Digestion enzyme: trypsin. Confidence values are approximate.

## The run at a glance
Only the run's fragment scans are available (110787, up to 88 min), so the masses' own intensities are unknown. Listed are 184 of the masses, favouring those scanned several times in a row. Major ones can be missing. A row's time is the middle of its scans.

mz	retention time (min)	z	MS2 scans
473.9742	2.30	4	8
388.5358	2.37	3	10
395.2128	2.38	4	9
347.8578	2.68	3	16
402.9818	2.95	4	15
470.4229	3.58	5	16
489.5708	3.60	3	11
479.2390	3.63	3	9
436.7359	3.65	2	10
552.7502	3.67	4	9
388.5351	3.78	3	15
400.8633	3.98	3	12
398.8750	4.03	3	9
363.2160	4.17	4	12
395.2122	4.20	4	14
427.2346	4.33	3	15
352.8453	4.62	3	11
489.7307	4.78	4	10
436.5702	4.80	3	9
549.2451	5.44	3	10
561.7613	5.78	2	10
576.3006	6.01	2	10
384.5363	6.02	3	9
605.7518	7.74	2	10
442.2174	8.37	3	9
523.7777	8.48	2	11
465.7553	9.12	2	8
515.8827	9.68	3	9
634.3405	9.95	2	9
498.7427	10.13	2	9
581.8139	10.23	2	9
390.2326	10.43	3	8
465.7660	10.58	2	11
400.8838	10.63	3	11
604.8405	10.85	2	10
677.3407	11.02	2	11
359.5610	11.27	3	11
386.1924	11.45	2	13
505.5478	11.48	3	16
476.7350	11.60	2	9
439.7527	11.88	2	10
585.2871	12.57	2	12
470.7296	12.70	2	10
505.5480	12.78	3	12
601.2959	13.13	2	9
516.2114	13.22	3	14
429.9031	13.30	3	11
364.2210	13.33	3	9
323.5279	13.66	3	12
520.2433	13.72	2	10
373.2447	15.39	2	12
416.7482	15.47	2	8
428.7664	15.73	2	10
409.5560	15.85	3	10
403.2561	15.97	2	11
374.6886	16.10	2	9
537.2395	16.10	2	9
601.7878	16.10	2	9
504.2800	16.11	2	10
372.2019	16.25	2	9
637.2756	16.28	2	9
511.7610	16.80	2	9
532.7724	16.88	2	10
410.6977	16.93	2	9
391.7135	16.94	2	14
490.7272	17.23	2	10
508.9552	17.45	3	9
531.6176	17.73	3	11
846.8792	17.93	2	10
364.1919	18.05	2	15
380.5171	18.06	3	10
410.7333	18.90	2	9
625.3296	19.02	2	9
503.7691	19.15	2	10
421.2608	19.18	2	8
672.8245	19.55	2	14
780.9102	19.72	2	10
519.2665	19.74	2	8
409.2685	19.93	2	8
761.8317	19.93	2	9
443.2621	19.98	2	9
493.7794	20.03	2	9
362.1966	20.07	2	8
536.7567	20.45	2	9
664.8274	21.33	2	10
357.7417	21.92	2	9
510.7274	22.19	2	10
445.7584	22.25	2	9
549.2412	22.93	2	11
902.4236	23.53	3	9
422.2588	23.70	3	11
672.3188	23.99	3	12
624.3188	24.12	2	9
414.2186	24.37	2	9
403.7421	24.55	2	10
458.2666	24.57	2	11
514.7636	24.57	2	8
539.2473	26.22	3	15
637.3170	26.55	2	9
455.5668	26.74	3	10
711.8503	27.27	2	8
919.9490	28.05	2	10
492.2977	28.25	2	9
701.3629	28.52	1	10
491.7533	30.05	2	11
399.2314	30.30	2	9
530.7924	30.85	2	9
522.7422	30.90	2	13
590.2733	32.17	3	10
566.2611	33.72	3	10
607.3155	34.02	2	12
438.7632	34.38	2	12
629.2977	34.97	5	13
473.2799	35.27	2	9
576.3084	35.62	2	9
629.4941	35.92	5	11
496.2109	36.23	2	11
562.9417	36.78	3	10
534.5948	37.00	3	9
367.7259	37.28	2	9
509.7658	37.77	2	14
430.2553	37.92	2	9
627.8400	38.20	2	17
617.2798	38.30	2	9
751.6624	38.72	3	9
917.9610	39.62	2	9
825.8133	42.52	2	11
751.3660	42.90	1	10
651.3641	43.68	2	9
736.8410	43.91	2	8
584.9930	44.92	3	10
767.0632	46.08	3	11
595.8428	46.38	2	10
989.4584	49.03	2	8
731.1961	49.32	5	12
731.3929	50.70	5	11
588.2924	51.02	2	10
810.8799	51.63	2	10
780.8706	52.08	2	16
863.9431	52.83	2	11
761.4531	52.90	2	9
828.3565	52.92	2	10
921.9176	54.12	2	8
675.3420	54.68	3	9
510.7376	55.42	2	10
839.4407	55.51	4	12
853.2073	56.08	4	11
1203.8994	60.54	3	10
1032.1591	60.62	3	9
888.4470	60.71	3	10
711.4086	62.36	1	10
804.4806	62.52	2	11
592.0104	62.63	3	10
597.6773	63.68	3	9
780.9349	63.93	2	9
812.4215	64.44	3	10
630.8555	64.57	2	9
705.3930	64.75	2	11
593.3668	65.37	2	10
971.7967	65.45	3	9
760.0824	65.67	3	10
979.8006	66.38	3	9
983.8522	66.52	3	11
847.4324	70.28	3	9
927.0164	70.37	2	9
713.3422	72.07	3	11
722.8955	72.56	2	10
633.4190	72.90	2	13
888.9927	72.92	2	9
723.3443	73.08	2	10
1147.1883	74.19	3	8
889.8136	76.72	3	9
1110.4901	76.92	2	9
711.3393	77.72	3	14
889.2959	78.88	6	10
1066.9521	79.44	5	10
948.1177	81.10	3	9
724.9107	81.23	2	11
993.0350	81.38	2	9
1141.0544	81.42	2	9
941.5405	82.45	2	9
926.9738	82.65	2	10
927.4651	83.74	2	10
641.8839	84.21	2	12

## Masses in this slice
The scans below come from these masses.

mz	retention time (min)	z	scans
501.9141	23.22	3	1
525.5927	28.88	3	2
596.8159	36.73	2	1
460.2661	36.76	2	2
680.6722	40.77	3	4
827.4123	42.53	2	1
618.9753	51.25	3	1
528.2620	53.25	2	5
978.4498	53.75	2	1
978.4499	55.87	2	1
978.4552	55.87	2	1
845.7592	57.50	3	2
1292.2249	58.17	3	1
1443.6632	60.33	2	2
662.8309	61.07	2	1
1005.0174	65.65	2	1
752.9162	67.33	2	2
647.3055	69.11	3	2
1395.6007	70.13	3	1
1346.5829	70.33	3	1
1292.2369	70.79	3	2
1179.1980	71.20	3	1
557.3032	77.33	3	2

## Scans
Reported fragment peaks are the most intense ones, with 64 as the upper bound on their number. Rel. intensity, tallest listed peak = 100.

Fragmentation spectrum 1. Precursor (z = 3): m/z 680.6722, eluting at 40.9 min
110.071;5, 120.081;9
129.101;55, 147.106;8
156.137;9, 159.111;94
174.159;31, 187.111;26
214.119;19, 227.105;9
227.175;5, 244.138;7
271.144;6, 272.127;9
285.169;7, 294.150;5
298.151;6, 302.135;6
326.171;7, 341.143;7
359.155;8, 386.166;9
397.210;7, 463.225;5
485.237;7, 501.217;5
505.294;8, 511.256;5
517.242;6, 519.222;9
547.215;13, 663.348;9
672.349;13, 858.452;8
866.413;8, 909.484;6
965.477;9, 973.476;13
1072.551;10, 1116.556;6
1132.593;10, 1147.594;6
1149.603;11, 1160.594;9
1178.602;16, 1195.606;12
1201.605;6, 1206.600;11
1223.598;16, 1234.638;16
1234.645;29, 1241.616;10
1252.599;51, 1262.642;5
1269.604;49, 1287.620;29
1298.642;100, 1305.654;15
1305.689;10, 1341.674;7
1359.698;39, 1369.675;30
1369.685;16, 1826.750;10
Peptide candidates: {"SVDGVNVAPEVDSVLQHM(ox)K": "99%"}
Assigned peaks:
1298.642,y11+
159.111,a2+
129.101,y1-H2O+
1269.604,b13+
1369.675,y12+
1234.645,y11-CH4SO+
187.111,b2+
672.349,y5+
973.476,y8+
1072.551,y9+
1305.689,y12-CH4SO+
386.166,int. DGVN
858.452,y7+
359.155,b4+
397.210,int. VAPE
326.171,int. PEV
341.143,b4-H2O+
909.484,y8-CH4SO+
302.135,b3+
1201.605,y10+
110.071,imm(H)
294.150,y2+

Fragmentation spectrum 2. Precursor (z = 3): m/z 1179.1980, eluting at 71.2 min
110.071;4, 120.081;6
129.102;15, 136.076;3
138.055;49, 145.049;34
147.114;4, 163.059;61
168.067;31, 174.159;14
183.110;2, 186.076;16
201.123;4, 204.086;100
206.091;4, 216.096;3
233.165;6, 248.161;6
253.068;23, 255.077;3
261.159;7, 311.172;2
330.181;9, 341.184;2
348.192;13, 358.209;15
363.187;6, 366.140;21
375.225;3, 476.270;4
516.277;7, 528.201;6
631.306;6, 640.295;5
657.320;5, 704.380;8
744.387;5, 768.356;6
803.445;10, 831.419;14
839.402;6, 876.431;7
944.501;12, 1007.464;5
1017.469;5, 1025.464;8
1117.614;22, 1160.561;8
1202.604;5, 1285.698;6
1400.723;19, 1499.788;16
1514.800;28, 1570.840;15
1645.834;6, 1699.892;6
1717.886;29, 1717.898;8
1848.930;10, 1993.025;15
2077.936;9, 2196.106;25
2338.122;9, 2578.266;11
Peptide candidates: {"FISMPSN(HexNAc2Hex7)VSNIVDLLDTK as its M+2 isotope": "90%"}
Assigned peaks:
204.086,ox HexNAc
138.055,ox HexNAc fragment
168.067,ox HexNAc-2H2O
1514.800,y14+
2196.106,Y1+
1117.614,y10+
366.140,ox HexHexNAc
1400.723,y13-NH3+
186.076,ox HexNAc-H2O
1993.025,Y0+
129.102,y1-H2O+
348.192,b3+
803.445,y7+
330.181,b3-H2O+
704.380,y6+
261.159,b2+
876.431,b8+
120.081,imm(F)
248.161,y2+
233.165,a2+
363.187,y3+
1645.834,y15+
147.114,y1+
476.270,y4+
201.123,int. IS
183.110,int. IS-H2O

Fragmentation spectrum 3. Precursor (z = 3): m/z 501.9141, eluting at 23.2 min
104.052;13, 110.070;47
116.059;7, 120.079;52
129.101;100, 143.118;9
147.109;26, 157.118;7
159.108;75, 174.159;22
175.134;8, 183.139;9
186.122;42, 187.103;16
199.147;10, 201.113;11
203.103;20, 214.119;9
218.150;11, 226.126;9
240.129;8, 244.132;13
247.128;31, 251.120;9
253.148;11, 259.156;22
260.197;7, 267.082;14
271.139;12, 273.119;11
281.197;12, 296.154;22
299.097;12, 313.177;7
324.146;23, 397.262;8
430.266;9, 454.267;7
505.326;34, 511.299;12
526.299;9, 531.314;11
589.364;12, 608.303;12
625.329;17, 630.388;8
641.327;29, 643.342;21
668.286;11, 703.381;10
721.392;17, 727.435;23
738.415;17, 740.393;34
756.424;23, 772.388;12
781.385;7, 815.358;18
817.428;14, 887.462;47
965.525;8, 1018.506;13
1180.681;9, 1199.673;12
Peptide candidates: {"NVGNTMFVDEHLK": "99%"}
Assigned peaks:
129.101,y1-H2O+
120.079,imm(F)
110.070,imm(H)
887.462,y7+
186.122,a2+
740.393,y6+
641.327,y5+
1018.506,y8+
104.052,imm(M)
271.139,b3+
608.303,y10-H2O++
273.119,int. GNT
214.119,b2+
526.299,y4+
260.197,y2+

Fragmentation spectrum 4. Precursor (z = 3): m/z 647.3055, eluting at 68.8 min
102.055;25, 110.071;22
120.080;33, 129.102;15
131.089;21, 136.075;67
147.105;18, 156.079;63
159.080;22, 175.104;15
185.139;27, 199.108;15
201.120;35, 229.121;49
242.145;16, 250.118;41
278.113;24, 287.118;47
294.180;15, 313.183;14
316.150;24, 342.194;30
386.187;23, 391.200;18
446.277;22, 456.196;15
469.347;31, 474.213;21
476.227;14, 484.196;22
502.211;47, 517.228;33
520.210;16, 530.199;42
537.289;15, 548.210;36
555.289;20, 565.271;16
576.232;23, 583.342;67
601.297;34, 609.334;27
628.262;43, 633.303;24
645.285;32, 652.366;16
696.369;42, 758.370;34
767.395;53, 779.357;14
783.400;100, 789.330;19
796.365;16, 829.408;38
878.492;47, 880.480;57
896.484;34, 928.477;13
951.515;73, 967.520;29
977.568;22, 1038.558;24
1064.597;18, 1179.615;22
Peptide candidates: {"NYINQYSEVAIQMVMH": "99%"}
Assigned peaks:
136.075,imm(Y)
156.079,y1+
287.118,y2+
628.262,y5-NH3+
250.118,a2+
829.408,y7+
758.370,y6+
517.228,y4+
645.285,y5+
102.055,imm(E)
633.303,b5+
316.150,int. SEV
278.113,b2+
386.187,y3+
110.071,imm(H)
391.200,b3+
796.365,b6+
928.477,y8+

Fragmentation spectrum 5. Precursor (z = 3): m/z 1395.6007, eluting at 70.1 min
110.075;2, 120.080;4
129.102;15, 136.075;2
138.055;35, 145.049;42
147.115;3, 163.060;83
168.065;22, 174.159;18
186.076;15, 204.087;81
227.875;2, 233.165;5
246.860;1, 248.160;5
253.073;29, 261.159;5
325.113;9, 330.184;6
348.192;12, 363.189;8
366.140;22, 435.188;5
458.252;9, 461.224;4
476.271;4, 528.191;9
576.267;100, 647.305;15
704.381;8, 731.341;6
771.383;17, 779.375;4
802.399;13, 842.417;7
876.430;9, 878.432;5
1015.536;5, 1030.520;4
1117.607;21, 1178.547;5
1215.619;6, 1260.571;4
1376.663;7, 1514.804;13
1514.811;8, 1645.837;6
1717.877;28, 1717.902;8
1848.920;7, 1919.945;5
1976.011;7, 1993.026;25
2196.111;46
Peptide candidates: {"FISMPSNVSNIVDLLDTK with an N-glycan of about 2191 Da, composition not settled, taking the precursor as the M+1 isotope peak": "90%"}
Assigned peaks:
204.087,ox HexNAc
2196.111,Y1+
138.055,ox HexNAc fragment
1993.026,Y0+
366.140,ox HexHexNAc
168.065,ox HexNAc-2H2O
1117.607,y10+
186.076,ox HexNAc-H2O
129.102,y1-H2O+
1514.804,y14+
348.192,b3+
528.191,ox Hex2HexNAc
876.430,b8+
704.381,y6+
363.189,y3+
330.184,b3-H2O+
1645.837,y15+
248.160,y2+
233.165,a2+
261.159,b2+
461.224,b4-H2O+
120.080,imm(F)
476.271,y4+
147.115,y1+

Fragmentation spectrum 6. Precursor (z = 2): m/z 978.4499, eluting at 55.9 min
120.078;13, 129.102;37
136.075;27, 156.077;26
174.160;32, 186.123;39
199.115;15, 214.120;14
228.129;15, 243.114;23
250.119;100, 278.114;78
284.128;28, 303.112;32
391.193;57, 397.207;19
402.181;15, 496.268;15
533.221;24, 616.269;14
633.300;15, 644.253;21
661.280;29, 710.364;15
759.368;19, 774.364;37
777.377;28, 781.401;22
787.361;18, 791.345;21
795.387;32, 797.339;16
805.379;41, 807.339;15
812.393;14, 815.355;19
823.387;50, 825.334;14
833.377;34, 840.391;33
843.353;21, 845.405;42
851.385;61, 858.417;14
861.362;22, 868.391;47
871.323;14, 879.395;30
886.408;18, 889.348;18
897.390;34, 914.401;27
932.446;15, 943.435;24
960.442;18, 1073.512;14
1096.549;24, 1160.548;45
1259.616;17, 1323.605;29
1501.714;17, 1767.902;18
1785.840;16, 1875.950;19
Compared with scan 4, the neutral mass is about 15.99 Da heavier. Shared peaks include that scan's b2+, b3+, b5+ and y1+. Shifted by that mass: that scan's y2+ to 303.112, y3+ to 402.181, y4+ to 533.221, y5+ to 661.280, y6+ to 774.364.
Peptide candidates: {"NYINQYSEVAIQMVM(ox)H": "99%"}
Assigned peaks:
250.119,a2+
278.114,b2+
391.193,b3+
1160.548,y10+
845.405,y7+
774.364,y6+
303.112,y2+
1323.605,y11+
661.280,y5+
136.075,imm(Y)
156.077,y1+
1096.549,y10-CH4SO+
533.221,y4+
781.401,y7-CH4SO+
644.253,y5-NH3+
1259.616,y11-CH4SO+
1501.714,y13-CH4SO+
633.300,b5+
402.181,y3+
710.364,y6-CH4SO+
1073.512,y9+
616.269,b5-NH3+

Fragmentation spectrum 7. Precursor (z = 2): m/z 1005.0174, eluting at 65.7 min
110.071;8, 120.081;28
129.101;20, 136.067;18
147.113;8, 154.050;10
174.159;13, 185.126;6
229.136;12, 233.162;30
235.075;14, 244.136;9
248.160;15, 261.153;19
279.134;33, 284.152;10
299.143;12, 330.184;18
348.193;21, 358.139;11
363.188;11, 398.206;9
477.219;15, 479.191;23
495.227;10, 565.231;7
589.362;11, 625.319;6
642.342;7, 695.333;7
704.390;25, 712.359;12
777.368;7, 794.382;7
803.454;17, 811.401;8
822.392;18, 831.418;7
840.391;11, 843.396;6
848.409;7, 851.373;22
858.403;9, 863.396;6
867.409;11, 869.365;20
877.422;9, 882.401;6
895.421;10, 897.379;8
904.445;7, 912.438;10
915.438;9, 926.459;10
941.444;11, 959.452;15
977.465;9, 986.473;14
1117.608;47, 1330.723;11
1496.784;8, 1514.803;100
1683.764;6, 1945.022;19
Peptide candidates: {"FISM(ox)PSNVSNIVDLLDTK": "99%"}
Assigned peaks:
1514.803,y14+
1117.608,y10+
233.162,a2+
120.081,imm(F)
704.390,y6+
348.193,b3+
129.101,y1-H2O+
330.184,b3-H2O+
803.454,y7+
248.160,y2+
477.219,b4-H2O+
235.075,int. SM(ox)
363.188,y3+
1330.723,y12+
589.362,y5+
495.227,b4+
398.206,int. PSNV
147.113,y1+
1496.784,y14-H2O+
831.418,y15++

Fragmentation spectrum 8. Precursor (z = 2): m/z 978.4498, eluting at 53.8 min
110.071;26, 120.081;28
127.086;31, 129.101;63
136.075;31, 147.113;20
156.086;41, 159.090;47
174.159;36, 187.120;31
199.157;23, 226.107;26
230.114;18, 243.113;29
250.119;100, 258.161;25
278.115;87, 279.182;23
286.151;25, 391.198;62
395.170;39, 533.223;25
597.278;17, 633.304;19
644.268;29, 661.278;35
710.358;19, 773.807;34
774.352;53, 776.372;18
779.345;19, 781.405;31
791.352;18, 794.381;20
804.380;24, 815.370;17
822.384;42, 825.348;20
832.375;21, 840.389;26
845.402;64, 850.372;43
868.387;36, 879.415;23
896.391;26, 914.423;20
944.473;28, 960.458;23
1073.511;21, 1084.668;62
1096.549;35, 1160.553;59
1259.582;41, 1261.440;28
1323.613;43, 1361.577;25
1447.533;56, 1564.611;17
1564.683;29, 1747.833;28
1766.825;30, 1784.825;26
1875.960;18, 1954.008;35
Same precursor as scan 6, but 2 min earlier. A modification may sit on another residue here, which would move the fragments between the two sites. Recurring here: that scan's b3+, b5+, y4+, y5+, y7+, y9+, y10+ and y11+.
Peptide candidates: {"NYINQYSEVAIQM(ox)VMH": "50%", "NYINQYSEVAIQMVM(ox)H": "50%"}
The peaks do not settle the modification site.
Assigned peaks, assuming the first:
250.119,a2+
278.115,b2+
845.402,y7+
391.198,b3+
1160.553,y10+
1323.613,y11+
1096.549,y10-CH4SO+
661.278,y5+
136.075,imm(Y)
781.405,y7-CH4SO+
944.473,y8+
110.071,imm(H)
533.223,y4+
1073.511,y9+
779.345,b6-NH3+
633.304,b5+

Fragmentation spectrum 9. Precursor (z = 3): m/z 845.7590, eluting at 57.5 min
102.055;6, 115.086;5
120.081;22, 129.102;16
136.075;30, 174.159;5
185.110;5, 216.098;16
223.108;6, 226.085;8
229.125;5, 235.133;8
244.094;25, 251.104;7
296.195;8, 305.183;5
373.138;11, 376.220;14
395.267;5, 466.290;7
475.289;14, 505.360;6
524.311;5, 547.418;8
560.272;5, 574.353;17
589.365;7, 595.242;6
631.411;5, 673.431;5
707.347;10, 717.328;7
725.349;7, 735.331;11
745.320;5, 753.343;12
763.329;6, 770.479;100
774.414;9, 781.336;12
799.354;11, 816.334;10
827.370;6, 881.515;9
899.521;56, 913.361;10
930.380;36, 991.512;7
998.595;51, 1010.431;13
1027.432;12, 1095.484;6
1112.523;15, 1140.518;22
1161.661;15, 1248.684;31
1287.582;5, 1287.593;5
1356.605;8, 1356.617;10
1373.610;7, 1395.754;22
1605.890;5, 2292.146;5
Peptide candidates: {"NEEEDAKNPLFSYVEPVVVASAK": "99%"}
Assigned peaks:
770.479,y8+
899.521,y9+
998.595,y10+
930.380,b8+
1248.684,y12+
136.075,imm(Y)
244.094,b2+
1395.754,y13+
120.081,imm(F)
1140.518,b10+
574.353,y6+
129.102,y1-H2O+
216.098,a2+
1161.661,y11+
1112.523,a10+
376.220,y4+
475.289,y5+
1027.432,b9+
373.138,b3+
816.334,b7+
913.361,b8-NH3+
881.515,y9-H2O+
226.085,b2-H2O+
296.195,int. PVV
1356.605,b12-H2O+
251.104,int. SY
223.108,int. SY-CO
102.055,imm(E)
395.267,int. PVVV
305.183,y3+
1605.890,y15+
1287.582,b11+
673.431,y7+

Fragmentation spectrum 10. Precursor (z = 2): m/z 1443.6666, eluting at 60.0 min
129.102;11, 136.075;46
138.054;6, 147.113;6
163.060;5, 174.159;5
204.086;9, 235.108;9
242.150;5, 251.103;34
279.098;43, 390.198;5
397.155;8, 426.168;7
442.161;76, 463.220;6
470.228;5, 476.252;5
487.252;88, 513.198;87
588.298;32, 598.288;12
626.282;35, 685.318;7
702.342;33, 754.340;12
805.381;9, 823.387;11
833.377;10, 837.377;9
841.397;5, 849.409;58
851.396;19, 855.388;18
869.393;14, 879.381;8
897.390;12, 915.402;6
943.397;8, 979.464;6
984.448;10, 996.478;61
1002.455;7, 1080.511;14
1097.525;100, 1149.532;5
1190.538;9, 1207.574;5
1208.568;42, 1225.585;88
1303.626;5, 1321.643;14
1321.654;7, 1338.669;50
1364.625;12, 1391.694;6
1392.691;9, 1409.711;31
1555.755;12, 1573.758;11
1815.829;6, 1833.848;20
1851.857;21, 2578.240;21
Peptide candidates: {"DYYALQTFFNTDPTYGSALGIAWASN": "85%"}
Assigned peaks:
513.198,b4+
442.161,b3+
136.075,imm(Y)
279.098,b2+
626.282,b5+
251.103,a2+
855.388,b7+
598.288,a5+
1364.625,b11+
754.340,b6+
984.448,b8-H2O+
837.377,b7-H2O+
1002.455,b8+
1149.532,b9+
242.150,int. ALG
476.252,int. YALQ

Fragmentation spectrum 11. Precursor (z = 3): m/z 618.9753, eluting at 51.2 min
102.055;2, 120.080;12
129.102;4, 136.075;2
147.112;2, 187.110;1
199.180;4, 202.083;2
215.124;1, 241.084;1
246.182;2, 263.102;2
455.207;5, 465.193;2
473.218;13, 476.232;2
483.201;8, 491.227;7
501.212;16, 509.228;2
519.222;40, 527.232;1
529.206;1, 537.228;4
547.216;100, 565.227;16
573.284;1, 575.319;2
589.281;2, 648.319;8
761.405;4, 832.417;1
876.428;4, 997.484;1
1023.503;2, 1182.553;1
Peptide candidates: {"IISNFQEFDLTADDVK": "99%"}
Assigned peaks:
120.080,imm(F)
648.319,y6+
129.102,y1-H2O+
876.428,y8+
199.180,a2+
761.405,y7+
246.182,y2+
1023.503,y9+
575.319,b5+
476.232,y4+
102.055,imm(E)
147.112,y1+
832.417,b7+

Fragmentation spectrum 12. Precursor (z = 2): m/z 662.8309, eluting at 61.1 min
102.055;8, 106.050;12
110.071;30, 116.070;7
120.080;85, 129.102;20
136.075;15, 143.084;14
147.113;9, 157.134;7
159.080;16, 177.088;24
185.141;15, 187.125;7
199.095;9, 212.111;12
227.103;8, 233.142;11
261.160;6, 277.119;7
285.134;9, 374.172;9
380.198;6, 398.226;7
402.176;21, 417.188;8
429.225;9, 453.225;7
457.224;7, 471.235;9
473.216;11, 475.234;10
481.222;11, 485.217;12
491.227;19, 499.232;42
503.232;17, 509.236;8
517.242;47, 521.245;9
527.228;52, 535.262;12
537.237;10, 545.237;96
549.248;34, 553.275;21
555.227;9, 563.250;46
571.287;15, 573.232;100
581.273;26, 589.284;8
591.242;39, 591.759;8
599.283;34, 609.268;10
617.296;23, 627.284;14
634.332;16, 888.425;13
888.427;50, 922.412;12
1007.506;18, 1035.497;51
Peptide candidates: {"TYHFLPEFLAS": "99%"}
Assigned peaks:
120.080,imm(F)
1035.497,b8+
549.248,b4+
110.071,imm(H)
177.088,y2+
402.176,b3+
1007.506,a8+
136.075,imm(Y)
888.425,b7+
106.050,y1+
374.172,int. PEF
509.236,b8-H2O++
102.055,imm(E)
380.198,b6++

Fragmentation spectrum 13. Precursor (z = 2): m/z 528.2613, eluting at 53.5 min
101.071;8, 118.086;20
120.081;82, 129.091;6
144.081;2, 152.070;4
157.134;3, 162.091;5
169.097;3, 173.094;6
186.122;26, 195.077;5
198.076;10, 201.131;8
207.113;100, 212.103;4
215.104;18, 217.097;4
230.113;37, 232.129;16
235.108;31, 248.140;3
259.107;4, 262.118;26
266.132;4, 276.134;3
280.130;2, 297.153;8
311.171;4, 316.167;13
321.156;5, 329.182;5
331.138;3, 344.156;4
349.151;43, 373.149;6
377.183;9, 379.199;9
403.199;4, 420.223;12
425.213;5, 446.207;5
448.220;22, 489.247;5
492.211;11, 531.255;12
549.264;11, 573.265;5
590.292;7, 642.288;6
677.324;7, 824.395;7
Peptide candidates: {"SFNVTQFNV": "99%"}
Assigned peaks:
207.113,a2+
120.081,imm(F)
349.151,b3+
230.113,int. TQ
235.108,b2+
262.118,int. FN
448.220,b4+
118.086,y1+
215.104,y2-NH3+
232.129,y2+
531.255,b5-H2O+
420.223,a4+
549.264,b5+
377.183,int. TQF
379.199,y3+
101.071,imm(Q)
677.324,b6+
824.395,b7+
590.292,y5-H2O+
321.156,a3+
489.247,y4-H2O+
329.182,int. VTQ
212.103,int. TQ-H2O
311.171,int. VTQ-H2O
217.097,b2-H2O+
276.134,int. QF
331.138,b3-H2O+
248.140,int. QF-CO

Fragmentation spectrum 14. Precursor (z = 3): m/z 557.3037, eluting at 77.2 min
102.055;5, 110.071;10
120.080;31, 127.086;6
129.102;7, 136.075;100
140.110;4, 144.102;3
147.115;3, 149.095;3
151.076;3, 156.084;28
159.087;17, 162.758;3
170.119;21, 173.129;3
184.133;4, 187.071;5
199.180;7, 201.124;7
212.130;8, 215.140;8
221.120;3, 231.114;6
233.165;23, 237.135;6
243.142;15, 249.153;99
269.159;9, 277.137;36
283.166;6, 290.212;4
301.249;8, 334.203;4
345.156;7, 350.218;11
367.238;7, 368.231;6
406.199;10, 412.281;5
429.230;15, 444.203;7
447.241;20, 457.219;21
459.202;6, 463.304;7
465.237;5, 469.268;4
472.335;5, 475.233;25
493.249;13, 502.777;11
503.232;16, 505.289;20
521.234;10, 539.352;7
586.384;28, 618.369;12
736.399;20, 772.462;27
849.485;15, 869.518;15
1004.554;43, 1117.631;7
Peptide candidates: {"YLEFISDAIIHVLH": "99%"}
Assigned peaks:
136.075,imm(Y)
1004.554,y9+
120.080,imm(F)
505.289,y4+
618.369,y5+
350.218,y3-H2O+
502.777,y9++
110.071,imm(H)
406.199,b3+
269.159,y2+
1117.631,y10+
463.304,int. IIHV
368.231,y3+
102.055,imm(E)

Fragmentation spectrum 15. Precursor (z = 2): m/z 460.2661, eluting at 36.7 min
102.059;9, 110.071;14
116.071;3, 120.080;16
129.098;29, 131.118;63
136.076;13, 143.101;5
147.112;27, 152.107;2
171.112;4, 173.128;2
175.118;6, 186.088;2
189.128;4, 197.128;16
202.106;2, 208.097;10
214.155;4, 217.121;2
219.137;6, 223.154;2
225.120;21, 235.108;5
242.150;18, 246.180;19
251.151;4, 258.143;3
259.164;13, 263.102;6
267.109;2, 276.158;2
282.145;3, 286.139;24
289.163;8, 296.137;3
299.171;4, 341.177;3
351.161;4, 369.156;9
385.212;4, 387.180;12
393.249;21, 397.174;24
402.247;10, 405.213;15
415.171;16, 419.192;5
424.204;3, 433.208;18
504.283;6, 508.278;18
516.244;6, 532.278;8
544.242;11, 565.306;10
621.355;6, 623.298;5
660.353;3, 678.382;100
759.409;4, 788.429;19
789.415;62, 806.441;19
Peptide candidates: {"LQGLN(deam)FVK": "99%"}
Assigned peaks:
678.382,y6+
789.415,y7-NH3+
147.112,y1+
286.139,int. GLN(deam)
225.120,b2-NH3+
393.249,y3+
246.180,y2+
806.441,y7+
242.150,b2+
508.278,y4+
433.208,int. GLN(deam)F
120.080,imm(F)
621.355,y5+
263.102,int. N(deam)F
235.108,int. N(deam)F-CO
171.112,int. GL
299.171,b3+
214.155,a2+
282.145,b3-NH3+
186.088,int. QG

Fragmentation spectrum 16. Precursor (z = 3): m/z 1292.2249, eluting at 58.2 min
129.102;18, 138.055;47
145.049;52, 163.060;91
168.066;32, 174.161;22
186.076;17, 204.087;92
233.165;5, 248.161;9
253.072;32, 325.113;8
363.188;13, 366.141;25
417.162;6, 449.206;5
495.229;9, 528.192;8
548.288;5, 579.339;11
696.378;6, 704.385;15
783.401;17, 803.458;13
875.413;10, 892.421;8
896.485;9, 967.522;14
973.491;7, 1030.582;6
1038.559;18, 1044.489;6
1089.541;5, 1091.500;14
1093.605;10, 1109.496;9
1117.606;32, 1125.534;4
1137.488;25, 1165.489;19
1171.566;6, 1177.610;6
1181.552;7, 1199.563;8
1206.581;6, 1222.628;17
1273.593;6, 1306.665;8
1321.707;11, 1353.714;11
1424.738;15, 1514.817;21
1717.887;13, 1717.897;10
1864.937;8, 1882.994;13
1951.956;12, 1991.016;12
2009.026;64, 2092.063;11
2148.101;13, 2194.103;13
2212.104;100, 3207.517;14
Peptide candidates: {"FISM(ox)PSN(HexNAc2Hex9)VSNIVDLLDTK as its M+1 isotope": "90%"}
Assigned peaks:
2212.104,Y1+
204.087,ox HexNAc
2009.026,Y0+
138.055,ox HexNAc fragment
1117.606,y10+
168.066,ox HexNAc-2H2O
366.141,ox HexHexNAc
1514.817,y14+
129.102,y1-H2O+
186.076,ox HexNAc-H2O
704.385,y6+
803.458,y7+
363.188,y3+
875.413,b8-NH3+
495.229,b4+
248.161,y2+
528.192,ox Hex2HexNAc
892.421,b8+
1030.582,y9+
1206.581,b11+
233.165,a2+

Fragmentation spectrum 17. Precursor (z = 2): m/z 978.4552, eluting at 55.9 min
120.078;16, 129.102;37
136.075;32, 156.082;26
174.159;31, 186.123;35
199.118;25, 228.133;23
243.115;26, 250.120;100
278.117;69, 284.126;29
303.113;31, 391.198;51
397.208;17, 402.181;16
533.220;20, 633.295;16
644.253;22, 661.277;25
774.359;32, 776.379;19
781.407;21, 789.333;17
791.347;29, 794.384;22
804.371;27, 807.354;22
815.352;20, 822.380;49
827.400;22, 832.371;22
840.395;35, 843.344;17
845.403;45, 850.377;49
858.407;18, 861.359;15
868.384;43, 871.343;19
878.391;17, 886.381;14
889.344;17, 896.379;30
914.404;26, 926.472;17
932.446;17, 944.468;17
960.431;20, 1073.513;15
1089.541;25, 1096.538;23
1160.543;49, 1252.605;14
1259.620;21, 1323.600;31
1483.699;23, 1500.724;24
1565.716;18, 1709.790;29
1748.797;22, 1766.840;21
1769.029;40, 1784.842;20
Same precursor as scan 6 and at about the same time. Shared peaks include scan 6's y3+, y4+, y5+, y6+, y7+, y9+, y10+ and y11+.
Peptide candidates: {"NYINQYSEVAIQMVM(ox)H": "98%"}
Assigned peaks:
250.120,a2+
278.117,b2+
391.198,b3+
1160.543,y10+
845.403,y7+
136.075,imm(Y)
774.359,y6+
1323.600,y11+
303.113,y2+
661.277,y5+
644.253,y5-NH3+
781.407,y7-CH4SO+
533.220,y4+
1565.716,y13+
944.468,y8+
633.295,b5+
402.181,y3+
1073.513,y9+

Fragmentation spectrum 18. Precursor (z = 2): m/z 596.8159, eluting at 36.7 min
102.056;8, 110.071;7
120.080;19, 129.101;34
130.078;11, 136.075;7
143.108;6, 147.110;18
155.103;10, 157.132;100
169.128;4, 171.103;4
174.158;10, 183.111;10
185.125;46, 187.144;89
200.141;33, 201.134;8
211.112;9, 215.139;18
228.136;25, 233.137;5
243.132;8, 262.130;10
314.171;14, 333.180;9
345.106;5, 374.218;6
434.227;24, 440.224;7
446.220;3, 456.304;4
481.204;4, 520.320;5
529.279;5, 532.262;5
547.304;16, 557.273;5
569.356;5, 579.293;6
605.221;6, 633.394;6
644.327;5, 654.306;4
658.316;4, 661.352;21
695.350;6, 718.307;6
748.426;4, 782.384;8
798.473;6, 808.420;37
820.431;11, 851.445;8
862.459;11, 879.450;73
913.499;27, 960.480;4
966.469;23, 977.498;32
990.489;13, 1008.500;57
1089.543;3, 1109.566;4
Peptide candidates: {"ALEAFNLTADK": "99%"}
Assigned peaks:
157.132,a2+
187.144,int. LT-CO
879.450,y8+
1008.500,y9+
185.125,b2+
808.420,y7+
129.101,y1-H2O+
200.141,int. NL-CO
228.136,int. NL
434.227,y4+
661.352,y6+
120.080,imm(F)
215.139,int. LT
147.110,y1+
547.304,y5+
314.171,b3+
990.489,y9-H2O+
333.180,y3+
102.056,imm(E)
243.132,int. LE
440.224,y8++
644.327,y6-NH3+

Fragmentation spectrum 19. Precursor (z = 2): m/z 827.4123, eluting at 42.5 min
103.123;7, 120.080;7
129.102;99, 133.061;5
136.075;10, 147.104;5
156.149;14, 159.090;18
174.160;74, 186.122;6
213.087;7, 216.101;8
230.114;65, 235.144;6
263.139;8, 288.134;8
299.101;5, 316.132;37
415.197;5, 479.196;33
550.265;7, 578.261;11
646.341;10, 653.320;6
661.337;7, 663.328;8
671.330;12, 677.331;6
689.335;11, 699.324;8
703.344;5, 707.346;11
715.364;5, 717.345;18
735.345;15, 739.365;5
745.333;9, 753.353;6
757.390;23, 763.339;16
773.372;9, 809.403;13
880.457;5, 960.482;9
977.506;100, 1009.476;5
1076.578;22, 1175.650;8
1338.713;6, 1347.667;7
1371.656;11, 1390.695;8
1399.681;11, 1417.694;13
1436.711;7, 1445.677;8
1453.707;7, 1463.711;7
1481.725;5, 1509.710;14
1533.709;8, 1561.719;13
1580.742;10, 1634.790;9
Peptide candidates: {"WEYVVPYANSGLQK": "90%"}
Assigned peaks:
977.506,y9+
129.102,y1-H2O+
316.132,b2+
479.196,b3+
1076.578,y10+
159.090,imm(W)
578.261,b4+
136.075,imm(Y)
960.482,y9-NH3+
1175.650,y11+
288.134,a2+
550.265,a4+
661.337,y12-NH3++
677.331,b5+
1338.713,y12+
880.457,y8+

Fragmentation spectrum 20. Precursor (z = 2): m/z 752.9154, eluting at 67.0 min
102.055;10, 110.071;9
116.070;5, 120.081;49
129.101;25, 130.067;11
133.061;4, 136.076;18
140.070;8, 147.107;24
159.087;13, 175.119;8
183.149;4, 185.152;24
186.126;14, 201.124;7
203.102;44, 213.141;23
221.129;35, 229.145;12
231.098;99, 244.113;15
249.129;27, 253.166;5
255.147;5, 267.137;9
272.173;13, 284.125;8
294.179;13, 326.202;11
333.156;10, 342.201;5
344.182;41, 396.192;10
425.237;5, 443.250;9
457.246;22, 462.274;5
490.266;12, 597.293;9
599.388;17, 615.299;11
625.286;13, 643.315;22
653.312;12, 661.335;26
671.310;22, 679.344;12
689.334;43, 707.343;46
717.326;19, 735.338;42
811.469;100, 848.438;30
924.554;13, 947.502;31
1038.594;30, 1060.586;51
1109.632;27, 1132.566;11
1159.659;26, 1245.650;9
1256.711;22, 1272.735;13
Peptide candidates: {"TFFANLPDTLLPR": "90%"}
Assigned peaks:
811.469,y7+
120.081,imm(F)
221.129,a2+
1038.594,y9+
1109.632,y10+
1256.711,y11+
599.388,y5+
272.173,y2+
924.554,y8+
333.156,int. FAN
396.192,b3+
443.250,int. DTLL
175.119,y1+
255.147,y2-NH3+

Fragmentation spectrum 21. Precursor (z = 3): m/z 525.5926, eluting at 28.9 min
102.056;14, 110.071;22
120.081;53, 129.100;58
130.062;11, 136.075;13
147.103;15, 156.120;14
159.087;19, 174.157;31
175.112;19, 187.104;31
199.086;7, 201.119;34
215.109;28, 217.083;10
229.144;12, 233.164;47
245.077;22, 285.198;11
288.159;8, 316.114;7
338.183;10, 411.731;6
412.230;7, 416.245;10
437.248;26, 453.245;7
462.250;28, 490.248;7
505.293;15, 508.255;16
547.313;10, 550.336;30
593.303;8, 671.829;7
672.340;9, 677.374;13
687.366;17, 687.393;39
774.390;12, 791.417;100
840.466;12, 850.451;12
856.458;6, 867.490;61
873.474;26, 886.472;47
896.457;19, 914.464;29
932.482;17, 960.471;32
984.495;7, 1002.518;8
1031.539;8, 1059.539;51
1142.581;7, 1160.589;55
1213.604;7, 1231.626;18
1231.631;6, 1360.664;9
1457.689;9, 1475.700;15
Peptide candidates: {"VDEATGEWHIVYR": "99%"}
Assigned peaks:
1160.589,y9+
1059.539,y8+
687.393,y5+
550.336,y4+
873.474,y6+
437.248,y3+
110.071,imm(H)
1231.626,y10+
1475.700,y12+
102.056,imm(E)
136.075,imm(Y)
338.183,y2+
1360.664,y11+
1457.689,y12-H2O+
1002.518,y7+
671.829,y11-H2O++
1142.581,y9-H2O+
316.114,int. DEA
1213.604,y10-H2O+
856.458,y6-NH3+

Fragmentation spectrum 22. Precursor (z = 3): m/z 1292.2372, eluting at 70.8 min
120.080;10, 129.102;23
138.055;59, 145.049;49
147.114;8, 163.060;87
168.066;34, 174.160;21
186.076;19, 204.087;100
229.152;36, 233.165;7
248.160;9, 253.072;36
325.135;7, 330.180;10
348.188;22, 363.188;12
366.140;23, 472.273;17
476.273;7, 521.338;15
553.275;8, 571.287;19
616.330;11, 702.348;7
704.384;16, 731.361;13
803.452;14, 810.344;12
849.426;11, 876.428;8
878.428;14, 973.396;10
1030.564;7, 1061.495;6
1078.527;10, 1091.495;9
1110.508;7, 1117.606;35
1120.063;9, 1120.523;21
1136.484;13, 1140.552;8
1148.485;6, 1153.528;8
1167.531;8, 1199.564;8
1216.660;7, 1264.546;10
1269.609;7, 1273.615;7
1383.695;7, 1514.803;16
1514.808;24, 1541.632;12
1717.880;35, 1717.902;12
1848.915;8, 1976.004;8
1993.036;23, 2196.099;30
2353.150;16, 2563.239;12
Peptide candidates: {"FISMPSNVSNIVDLLDTK carrying about 1882 Da of N-glycan of unsettled composition": "90%"}
Assigned peaks:
204.087,ox HexNAc
138.055,ox HexNAc fragment
1117.606,y10+
168.066,ox HexNAc-2H2O
2196.099,Y1+
1514.808,y14+
366.140,ox HexHexNAc
1993.036,Y0+
129.102,y1-H2O+
348.188,b3+
186.076,ox HexNAc-H2O
704.384,y6+
803.452,y7+
363.188,y3+
330.180,b3-H2O+
120.080,imm(F)
248.160,y2+
147.114,y1+
876.428,b8+
1030.564,y9+
476.273,y4+
233.165,a2+

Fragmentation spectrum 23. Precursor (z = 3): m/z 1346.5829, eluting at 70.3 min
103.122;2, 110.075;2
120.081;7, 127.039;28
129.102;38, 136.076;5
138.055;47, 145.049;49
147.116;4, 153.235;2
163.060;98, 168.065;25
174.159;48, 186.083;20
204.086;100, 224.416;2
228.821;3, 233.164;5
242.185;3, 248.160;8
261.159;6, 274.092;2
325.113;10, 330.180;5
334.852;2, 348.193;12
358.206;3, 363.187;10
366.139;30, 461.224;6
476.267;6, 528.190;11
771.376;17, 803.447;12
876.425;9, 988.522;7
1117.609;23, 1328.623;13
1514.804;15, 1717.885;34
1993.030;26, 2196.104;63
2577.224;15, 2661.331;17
Peptide candidates: {"FISMPSNVSNIVDLLDTK, glycosylated (about 2044 Da of glycan, composition uncertain), taking the precursor as the M+1 isotope peak": "90%"}
Assigned peaks:
204.086,ox HexNAc
2196.104,Y1+
138.055,ox HexNAc fragment
129.102,y1-H2O+
366.139,ox HexHexNAc
1993.030,Y0+
168.065,ox HexNAc-2H2O
1117.609,y10+
1514.804,y14+
348.193,b3+
803.447,y7+
528.190,ox Hex2HexNAc
363.187,y3+
876.425,b8+
248.160,y2+
120.081,imm(F)
461.224,b4-H2O+
476.267,y4+
261.159,b2+
330.180,b3-H2O+
233.164,a2+
147.116,y1+
274.092,ox NeuAc-H2O

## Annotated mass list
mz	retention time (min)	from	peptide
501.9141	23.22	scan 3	NVGNTMFVDEHLK
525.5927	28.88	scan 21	VDEATGEWHIVYR
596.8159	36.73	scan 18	ALEAFNLTADK
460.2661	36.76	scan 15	LQGLN(deam)FVK
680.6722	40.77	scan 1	SVDGVNVAPEVDSVLQHM(ox)K
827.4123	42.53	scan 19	WEYVVPYANSGLQK
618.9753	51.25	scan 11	IISNFQEFDLTADDVK
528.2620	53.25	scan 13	SFNVTQFNV
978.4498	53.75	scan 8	NYINQYSEVAIQM(ox)VMH (site uncertain)
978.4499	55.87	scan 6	NYINQYSEVAIQMVM(ox)H
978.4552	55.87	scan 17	NYINQYSEVAIQMVM(ox)H
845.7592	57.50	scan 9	NEEEDAKNPLFSYVEPVVVASAK
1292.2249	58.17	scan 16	FISM(ox)PSN(HexNAc2Hex9)VSNIVDLLDTK as its M+1 isotope
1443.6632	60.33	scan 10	DYYALQTFFNTDPTYGSALGIAWASN
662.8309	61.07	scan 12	TYHFLPEFLAS
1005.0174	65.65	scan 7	FISM(ox)PSNVSNIVDLLDTK
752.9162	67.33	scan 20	TFFANLPDTLLPR
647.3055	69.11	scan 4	NYINQYSEVAIQMVMH
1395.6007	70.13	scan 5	FISMPSNVSNIVDLLDTK carrying about 2191 Da of N-glycan of unsettled composition, taking the precursor as the M+1 isotope peak
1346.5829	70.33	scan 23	FISMPSNVSNIVDLLDTK plus an N-glycan near 2044 Da; its composition is open, taking the precursor as the M+1 isotope peak
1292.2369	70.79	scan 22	FISMPSNVSNIVDLLDTK plus an N-glycan near 1882 Da; its composition is open
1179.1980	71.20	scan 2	FISMPSN(HexNAc2Hex7)VSNIVDLLDTK as its M+2 isotope
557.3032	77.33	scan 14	YLEFISDAIIHVLH